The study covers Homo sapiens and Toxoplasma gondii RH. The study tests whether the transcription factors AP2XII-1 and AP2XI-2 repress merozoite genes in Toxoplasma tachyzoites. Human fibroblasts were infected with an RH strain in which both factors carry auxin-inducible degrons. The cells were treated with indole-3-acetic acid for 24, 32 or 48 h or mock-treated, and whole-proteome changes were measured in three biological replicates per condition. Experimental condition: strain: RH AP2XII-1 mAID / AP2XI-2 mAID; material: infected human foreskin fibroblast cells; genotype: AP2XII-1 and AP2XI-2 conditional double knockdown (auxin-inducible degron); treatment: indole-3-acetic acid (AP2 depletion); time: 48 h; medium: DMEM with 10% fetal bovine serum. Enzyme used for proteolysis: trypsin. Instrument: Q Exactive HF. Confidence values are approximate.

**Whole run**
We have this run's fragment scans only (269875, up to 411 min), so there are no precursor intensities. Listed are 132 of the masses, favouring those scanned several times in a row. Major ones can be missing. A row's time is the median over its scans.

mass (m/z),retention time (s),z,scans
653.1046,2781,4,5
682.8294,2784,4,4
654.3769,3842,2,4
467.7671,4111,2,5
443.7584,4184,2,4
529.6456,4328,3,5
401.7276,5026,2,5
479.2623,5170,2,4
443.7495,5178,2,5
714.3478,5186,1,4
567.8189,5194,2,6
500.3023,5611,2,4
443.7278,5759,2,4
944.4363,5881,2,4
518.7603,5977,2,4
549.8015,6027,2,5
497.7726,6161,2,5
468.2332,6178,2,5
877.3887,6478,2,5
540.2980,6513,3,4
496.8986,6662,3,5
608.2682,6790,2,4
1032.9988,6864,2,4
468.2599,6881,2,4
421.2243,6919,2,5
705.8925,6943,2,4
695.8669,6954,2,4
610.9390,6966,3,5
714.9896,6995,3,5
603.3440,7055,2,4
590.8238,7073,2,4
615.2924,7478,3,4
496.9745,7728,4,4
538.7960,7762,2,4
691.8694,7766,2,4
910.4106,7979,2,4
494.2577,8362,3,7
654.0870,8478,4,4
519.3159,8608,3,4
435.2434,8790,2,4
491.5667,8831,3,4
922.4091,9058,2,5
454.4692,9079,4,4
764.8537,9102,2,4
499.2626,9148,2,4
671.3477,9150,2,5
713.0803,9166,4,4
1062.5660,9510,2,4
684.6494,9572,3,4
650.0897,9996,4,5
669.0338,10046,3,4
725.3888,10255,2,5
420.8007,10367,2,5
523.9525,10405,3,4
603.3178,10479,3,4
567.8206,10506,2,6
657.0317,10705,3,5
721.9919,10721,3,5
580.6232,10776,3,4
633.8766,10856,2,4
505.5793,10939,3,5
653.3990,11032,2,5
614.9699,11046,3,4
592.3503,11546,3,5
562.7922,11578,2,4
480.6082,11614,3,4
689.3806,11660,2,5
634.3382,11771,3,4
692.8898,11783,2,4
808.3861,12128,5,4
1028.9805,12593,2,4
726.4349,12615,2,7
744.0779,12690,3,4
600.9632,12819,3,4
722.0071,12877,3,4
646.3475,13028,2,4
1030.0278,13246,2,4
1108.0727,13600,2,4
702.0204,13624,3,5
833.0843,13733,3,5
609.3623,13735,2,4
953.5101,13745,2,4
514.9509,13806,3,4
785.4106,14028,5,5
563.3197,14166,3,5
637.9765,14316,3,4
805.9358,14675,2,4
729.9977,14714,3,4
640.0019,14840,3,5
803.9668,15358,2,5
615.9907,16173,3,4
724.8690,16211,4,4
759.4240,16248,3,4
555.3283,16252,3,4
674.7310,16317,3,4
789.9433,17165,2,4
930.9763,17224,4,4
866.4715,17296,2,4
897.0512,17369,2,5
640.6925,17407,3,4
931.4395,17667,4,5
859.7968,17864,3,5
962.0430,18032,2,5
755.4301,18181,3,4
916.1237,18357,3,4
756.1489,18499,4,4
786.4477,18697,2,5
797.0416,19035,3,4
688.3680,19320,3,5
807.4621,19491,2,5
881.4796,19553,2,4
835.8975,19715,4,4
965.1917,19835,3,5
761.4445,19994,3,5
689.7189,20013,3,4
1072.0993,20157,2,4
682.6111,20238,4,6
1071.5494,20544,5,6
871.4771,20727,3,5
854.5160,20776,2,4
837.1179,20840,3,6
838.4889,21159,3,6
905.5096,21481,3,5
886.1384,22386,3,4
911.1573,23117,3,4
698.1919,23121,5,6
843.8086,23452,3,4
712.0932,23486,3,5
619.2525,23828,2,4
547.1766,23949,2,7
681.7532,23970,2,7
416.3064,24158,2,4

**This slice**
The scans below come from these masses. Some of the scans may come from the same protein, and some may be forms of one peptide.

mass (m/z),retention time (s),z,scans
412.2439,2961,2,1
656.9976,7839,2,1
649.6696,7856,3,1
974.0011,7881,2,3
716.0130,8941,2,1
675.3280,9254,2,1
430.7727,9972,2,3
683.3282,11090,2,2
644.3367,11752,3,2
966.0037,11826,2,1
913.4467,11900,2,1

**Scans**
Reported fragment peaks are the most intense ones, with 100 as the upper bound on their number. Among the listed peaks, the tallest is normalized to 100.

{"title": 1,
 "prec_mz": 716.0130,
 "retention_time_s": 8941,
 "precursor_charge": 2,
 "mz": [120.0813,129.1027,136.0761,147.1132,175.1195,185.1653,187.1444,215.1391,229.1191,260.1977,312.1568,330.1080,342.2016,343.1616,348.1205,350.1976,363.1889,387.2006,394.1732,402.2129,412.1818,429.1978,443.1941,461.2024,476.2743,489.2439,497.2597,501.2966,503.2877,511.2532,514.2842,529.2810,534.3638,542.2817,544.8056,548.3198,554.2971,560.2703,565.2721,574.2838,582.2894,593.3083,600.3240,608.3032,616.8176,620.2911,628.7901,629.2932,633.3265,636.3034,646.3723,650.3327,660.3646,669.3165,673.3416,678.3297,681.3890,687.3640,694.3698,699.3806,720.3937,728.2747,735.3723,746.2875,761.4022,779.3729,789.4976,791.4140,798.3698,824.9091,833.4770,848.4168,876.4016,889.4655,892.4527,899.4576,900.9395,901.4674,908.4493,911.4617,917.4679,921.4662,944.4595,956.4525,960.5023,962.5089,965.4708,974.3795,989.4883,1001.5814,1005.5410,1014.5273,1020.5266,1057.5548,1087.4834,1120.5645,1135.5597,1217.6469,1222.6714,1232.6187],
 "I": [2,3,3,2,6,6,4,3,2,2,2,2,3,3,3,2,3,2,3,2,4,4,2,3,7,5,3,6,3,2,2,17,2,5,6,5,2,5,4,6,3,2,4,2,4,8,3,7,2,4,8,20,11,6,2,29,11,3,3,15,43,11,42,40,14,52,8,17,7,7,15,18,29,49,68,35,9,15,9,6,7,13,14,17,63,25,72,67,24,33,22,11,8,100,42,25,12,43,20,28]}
Best hit: no peptide assigned

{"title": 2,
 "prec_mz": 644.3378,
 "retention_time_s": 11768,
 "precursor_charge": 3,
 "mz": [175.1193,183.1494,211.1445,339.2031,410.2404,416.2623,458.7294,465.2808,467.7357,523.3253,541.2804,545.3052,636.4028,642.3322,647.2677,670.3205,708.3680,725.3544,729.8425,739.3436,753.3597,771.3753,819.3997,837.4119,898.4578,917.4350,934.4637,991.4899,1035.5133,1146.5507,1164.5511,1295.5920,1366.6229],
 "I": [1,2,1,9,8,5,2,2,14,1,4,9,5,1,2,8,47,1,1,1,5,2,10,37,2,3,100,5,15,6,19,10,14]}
Best hit: LLPLQAMETPEYEQLR [99%]
From: Rhoptry protein 8 (ROP8, A0A0B5KXC2, Toxoplasma gondii)
Peak assignments:
y1 175.1193
y3 416.2623
y4 545.3052
y5 708.3680
y6 837.4119
y7 934.4637
y7(2+) 467.7357
y8 1035.5133
y9 1164.5511
y10 1295.5920
y11 1366.6229
b6 636.4028
y6-H2O 819.3997
y7-NH3 917.4350
y7-H2O(2+) 458.7294
y9-H2O 1146.5507
int LP-CO 183.1494
int LP 211.1445
int PLQ 339.2031
int PLQA 410.2404
int PLQAM 541.2804
int PEYEQ 647.2677
int PLQAME 670.3205

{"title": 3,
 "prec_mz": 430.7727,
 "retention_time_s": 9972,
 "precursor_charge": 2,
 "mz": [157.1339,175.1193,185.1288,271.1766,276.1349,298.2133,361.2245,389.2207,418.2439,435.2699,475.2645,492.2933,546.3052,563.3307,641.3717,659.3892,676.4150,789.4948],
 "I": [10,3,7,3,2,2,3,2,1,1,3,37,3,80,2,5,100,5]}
Best hit: ALLAGFLR [99%]
From: Rhoptry protein 8 (ROP8, A0A0B5KXC2, Toxoplasma gondii)
Peak assignments:
y1 175.1193
y3 435.2699
y4 492.2933
y5 563.3307
y6 676.4150
y7 789.4948
b2 185.1288
b3 298.2133
y2-NH3 271.1766
y3-NH3 418.2439
y4-NH3 475.2645
y5-NH3 546.3052
y6-NH3 659.3892
a2 157.1339
int AGF 276.1349
int LAGF 389.2207

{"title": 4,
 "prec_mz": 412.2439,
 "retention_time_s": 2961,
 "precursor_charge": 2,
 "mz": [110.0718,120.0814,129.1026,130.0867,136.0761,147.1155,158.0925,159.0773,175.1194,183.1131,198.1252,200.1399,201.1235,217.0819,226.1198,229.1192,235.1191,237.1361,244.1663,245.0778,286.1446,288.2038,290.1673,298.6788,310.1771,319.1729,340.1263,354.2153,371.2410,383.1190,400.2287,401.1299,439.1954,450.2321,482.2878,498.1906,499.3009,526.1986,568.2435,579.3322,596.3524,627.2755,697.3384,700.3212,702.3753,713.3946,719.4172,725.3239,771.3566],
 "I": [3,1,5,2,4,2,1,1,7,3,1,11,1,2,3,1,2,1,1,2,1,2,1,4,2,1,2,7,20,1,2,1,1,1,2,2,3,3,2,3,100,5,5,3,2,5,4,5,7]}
Best hit: NIPQPVR [90%]
From: Rhoptry protein 8 (ROP8, A0A0B5KXC2, Toxoplasma gondii)
Peak assignments:
y1 175.1194
y3 371.2410
y4 499.3009
y5 596.3524
y5(2+) 298.6788
y1-NH3 158.0925
y3-NH3 354.2153
y5-NH3 579.3322
y5-NH3(2+) 290.1673
a2 200.1399
int PQ-CO 198.1252
int PQ 226.1198

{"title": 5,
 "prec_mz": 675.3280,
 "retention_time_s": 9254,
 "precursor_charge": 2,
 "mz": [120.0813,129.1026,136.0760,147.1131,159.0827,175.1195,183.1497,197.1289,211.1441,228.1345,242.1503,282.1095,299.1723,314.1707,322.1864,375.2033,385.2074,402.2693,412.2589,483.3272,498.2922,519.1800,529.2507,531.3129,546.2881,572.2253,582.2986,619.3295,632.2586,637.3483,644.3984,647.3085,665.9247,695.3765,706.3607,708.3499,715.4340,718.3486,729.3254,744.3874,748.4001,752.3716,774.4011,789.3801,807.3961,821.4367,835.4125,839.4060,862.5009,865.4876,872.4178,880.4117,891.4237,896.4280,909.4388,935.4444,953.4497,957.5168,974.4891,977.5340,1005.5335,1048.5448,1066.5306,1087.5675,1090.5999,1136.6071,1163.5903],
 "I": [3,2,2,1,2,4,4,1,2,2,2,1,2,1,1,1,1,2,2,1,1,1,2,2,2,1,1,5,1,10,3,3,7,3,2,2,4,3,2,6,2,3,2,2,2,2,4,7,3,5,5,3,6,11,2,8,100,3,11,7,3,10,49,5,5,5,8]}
Best hit: DAPLGGSDW[Oxidation]IFR [75%]
From: Rhoptry protein 8 (ROP8, A0A0B5KXC2, Toxoplasma gondii), if the peptide is right
Peak assignments:
y1 175.1195
y2 322.1864
y4 637.3483
y5 752.3716
y6 839.4060
y7 896.4280
y8 953.4497
y9 1066.5306
y10 1163.5903
y10(2+) 582.2986
y8-H2O 935.4444
int PL-CO 183.1497
int PL 211.1441
int LGG 228.1345
immonium F 120.0813

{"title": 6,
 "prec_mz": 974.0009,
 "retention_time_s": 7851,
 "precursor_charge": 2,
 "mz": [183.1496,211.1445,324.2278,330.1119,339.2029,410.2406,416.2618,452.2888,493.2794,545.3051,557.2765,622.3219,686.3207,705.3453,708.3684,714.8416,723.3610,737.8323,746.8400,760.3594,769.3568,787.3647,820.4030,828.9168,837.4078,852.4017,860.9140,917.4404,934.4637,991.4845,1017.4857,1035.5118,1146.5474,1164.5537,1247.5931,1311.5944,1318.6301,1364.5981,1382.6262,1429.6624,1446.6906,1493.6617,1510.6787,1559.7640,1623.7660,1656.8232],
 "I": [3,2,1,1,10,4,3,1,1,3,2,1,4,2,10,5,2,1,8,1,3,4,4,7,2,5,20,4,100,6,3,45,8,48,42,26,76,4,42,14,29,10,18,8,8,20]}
Relative to scan 2, the neutral mass is about 16.00 Da heavier. Recurring here: scan 2's y3, y4, y5, y6, y7, y8 and y9. Shifted by that mass: that scan's y10 to 1311.5944, y11 to 1382.6262.
Best hit: LLPLQAM[Oxidation]ETPEYEQLR [99%]
From: Rhoptry protein 8 (ROP8, A0A0B5KXC2, Toxoplasma gondii)
Peak assignments:
y3 416.2618
y4 545.3051
y5 708.3684
y6 837.4078
y7 934.4637
y8 1035.5118
y9 1164.5537
y10 1311.5944
y11 1382.6262
y12 1510.6787
y13 1623.7660
y14(2+) 860.9140
b3 324.2278
y9-H2O 1146.5474
y10-CH4SO 1247.5931
y11-CH4SO 1318.6301
y12-CH4SO 1446.6906
y12-NH3 1493.6617
y12-H2O(2+) 746.8400
y13-CH4SO 1559.7640
y14-CH4SO 1656.8232
y14-CH4SO(2+) 828.9168
y14-NH3(2+) 852.4017
int LP-CO 183.1496
int LP 211.1445
int PLQ 339.2029
int PLQA 410.2406
int LPLQ 452.2888
int PLQAM[Oxidation] 557.2765
int PLQAM[Oxidation]E 686.3207

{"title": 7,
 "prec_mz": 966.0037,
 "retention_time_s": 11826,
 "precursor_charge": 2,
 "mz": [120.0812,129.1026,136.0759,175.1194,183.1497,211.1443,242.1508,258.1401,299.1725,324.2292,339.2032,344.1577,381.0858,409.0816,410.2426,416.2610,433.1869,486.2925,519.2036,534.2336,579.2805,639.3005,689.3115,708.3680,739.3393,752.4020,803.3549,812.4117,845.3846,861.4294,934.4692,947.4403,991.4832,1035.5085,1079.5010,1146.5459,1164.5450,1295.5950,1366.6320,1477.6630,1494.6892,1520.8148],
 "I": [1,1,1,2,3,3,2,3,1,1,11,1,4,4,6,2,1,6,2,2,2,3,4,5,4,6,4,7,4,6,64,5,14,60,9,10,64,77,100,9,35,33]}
The same neutral mass as scan 2, in a different charge state. The peaks in common include scan 2's y1, y3, y5, y7, y8, y9, y10 and y11.
Best hit: LLPLQAMETPEYEQLR [99%]
From: Rhoptry protein 8 (ROP8, A0A0B5KXC2, Toxoplasma gondii)
Peak assignments:
y1 175.1194
y3 416.2610
y5 708.3680
y7 934.4692
y8 1035.5085
y9 1164.5450
y10 1295.5950
y11 1366.6320
y12 1494.6892
b3 324.2292
y9-H2O 1146.5459
y10-H2O(2+) 639.3005
y12-NH3 1477.6630
y12-NH3(2+) 739.3393
int LP-CO 183.1497
int LP 211.1443
int LQ 242.1508
int PLQ 339.2032
int PLQA 410.2426
immonium Y 136.0759

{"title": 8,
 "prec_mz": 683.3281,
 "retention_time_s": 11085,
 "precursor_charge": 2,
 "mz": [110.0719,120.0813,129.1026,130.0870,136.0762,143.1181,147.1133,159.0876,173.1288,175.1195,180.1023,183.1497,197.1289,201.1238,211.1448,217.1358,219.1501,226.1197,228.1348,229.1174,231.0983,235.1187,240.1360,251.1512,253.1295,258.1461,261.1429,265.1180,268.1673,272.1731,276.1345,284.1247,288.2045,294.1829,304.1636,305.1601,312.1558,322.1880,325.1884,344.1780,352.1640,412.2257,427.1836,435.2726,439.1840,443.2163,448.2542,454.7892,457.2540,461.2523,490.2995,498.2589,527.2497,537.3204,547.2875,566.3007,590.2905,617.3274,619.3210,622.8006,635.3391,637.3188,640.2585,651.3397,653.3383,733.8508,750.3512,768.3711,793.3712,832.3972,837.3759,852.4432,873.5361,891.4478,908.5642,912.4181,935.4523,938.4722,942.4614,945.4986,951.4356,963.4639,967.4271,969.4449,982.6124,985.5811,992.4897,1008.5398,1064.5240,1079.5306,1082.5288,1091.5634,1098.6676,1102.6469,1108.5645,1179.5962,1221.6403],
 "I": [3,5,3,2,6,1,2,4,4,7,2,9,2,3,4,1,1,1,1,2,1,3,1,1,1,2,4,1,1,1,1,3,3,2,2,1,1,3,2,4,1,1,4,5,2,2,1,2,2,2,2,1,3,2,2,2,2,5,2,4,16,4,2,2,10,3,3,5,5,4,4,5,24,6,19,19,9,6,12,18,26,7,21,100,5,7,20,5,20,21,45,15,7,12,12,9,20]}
Best hit: DAPLGGSDW[Dioxidation]IFR [90%]
From: Rhoptry protein 8 (ROP8, A0A0B5KXC2, Toxoplasma gondii)
Peak assignments:
y1 175.1195
y2 322.1880
y3 435.2726
y4 653.3383
y5 768.3711
y7 912.4181
y8 969.4449
y9 1082.5288
y10(2+) 590.2905
b3 284.1247
y2-NH3 305.1601
y5-H2O 750.3512
y8-H2O 951.4356
y9-H2O 1064.5240
int LGG 228.1348
int PLG 268.1673
int PLGG 325.1884
int PLGGSD 527.2497
immonium F 120.0813

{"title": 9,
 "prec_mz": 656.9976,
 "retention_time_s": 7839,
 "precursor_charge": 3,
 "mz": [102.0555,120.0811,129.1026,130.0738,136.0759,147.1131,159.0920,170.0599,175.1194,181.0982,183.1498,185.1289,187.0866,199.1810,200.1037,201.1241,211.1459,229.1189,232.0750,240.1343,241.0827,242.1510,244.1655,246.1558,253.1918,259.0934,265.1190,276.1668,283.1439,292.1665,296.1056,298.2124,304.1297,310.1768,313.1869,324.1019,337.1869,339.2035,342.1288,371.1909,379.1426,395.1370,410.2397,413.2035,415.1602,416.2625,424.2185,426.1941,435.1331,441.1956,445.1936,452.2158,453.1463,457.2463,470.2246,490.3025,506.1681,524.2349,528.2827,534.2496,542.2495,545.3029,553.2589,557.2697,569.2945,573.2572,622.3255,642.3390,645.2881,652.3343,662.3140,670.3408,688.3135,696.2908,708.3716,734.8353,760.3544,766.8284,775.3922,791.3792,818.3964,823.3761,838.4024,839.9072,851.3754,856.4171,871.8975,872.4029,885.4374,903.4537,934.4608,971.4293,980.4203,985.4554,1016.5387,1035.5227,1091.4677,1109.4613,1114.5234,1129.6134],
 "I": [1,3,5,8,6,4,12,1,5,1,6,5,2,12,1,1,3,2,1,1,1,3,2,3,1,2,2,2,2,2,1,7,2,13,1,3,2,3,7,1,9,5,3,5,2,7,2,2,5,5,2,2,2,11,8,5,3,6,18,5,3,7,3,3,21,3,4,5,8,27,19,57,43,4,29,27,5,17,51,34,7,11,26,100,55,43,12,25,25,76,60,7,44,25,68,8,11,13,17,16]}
Relative to scan 6, this peptide measures about 21.98 Da heavier. Shared peaks include scan 6's y3, y4 and y5. Moved by the same mass, divided by the ion's charge: scan 6's y14(2+) to 871.8975.
Best hit: LLPLQAM[Oxidation]ETPEYEQLR + a sodium ion in place of a proton (+21.982 Da) (site open) [90%]
From: Rhoptry protein 8 (ROP8, A0A0B5KXC2, Toxoplasma gondii)
Peak assignments:
y1 175.1194
y3 416.2625
y4 545.3029
y5 708.3716
y12(2+) 766.8284
y13(2+) 823.3761
y14(2+) 871.8975
b8 934.4608
b9 1035.5227
y4-NH3 528.2827
y12-CH4SO(2+) 734.8353
y13-CH4SO(2+) 791.3792
y14-CH4SO(2+) 839.9072
a2 199.1810
immonium E 102.0555
immonium Y 136.0759

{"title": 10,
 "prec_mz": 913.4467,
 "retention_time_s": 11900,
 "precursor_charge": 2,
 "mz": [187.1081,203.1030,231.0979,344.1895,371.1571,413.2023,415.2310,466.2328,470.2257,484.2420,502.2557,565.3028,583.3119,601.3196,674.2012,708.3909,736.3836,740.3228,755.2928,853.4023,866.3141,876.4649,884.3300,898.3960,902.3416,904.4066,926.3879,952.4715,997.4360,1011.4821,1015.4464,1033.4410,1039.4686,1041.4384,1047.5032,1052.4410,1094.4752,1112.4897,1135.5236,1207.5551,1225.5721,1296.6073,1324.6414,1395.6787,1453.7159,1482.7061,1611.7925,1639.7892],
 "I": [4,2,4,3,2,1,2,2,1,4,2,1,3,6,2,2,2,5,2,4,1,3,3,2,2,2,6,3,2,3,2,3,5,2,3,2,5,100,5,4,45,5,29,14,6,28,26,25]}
Best hit: TELSAVLPLYQTDGEPA, carrying a sodium ion in place of a proton (+21.982 Da) at an undetermined site [90%]
From: Rhoptry protein 8 (ROP8, A0A0B5KXC2, Toxoplasma gondii)
Peak assignments:
y2 187.1081
y10 1112.4897
y11 1225.5721
y12 1324.6414
y13 1395.6787
y14 1482.7061
b2 231.0979
b5 502.2557
b6 601.3196
b13 1453.7159
b15 1639.7892
y10-H2O 1094.4752
y11-H2O 1207.5551
b4-H2O 413.2023
b5-H2O 484.2420
b6-H2O 583.3119
a2 203.1030
a15 1611.7925
int PLYQTD[Cation:Na] 740.3228

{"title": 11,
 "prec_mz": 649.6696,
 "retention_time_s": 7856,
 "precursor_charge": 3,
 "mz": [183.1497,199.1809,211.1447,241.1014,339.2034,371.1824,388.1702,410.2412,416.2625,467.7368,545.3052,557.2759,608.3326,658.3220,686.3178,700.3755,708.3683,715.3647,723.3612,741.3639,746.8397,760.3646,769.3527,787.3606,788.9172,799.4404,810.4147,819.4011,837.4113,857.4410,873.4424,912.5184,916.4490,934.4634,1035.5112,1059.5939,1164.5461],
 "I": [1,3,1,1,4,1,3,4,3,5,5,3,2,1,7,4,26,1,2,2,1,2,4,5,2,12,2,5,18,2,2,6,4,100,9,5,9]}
Same neutral mass as scan 6, at another charge and at about the same time. The peaks in common include scan 6's y3, y4, y5, y6, y7, y8 and y9.
Best hit: LLPLQAM[Oxidation]ETPEYEQLR [90%]
From: Rhoptry protein 8 (ROP8, A0A0B5KXC2, Toxoplasma gondii)
Peak assignments:
y3 416.2625
y4 545.3052
y5 708.3683
y6 837.4113
y7 934.4634
y7(2+) 467.7368
y8 1035.5112
y9 1164.5461
y6-H2O 819.4011
y7-H2O 916.4490
y12-H2O(2+) 746.8397
a2 199.1809
int LP-CO 183.1497
int LP 211.1447
int PLQ 339.2034
int PLQA 410.2412
int PLQAM[Oxidation] 557.2759
int PLQAM[Oxidation]E 686.3178

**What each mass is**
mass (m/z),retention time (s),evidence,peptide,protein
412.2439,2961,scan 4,NIPQPVR,ROP8
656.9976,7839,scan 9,"LLPLQAM[Oxidation]ETPEYEQLR and a sodium ion in place of a proton (+21.982 Da), position not fixed by the fragments",ROP8
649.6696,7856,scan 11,LLPLQAM[Oxidation]ETPEYEQLR,ROP8
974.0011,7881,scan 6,LLPLQAM[Oxidation]ETPEYEQLR,ROP8
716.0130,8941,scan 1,unassigned,-
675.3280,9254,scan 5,DAPLGGSDW[Oxidation]IFR (uncertain),"ROP8, if the peptide is right"
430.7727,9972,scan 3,ALLAGFLR,ROP8
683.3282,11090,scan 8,DAPLGGSDW[Dioxidation]IFR,ROP8
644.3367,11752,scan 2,LLPLQAMETPEYEQLR,ROP8
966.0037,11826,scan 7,LLPLQAMETPEYEQLR,ROP8
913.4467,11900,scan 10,TELSAVLPLYQTDGEPA with a sodium ion in place of a proton (+21.982 Da); the site is not settled,ROP8

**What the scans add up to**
- Scans 2, 3, 4, 6, 7, 8, 9, 10 and 11: 5 peptides of Rhoptry protein 8 (ROP8, A0A0B5KXC2, Toxoplasma gondii). These scans cover residues 507-518, 522-536 and 543-575 of its 575 residues. Scan 5 may belong here too.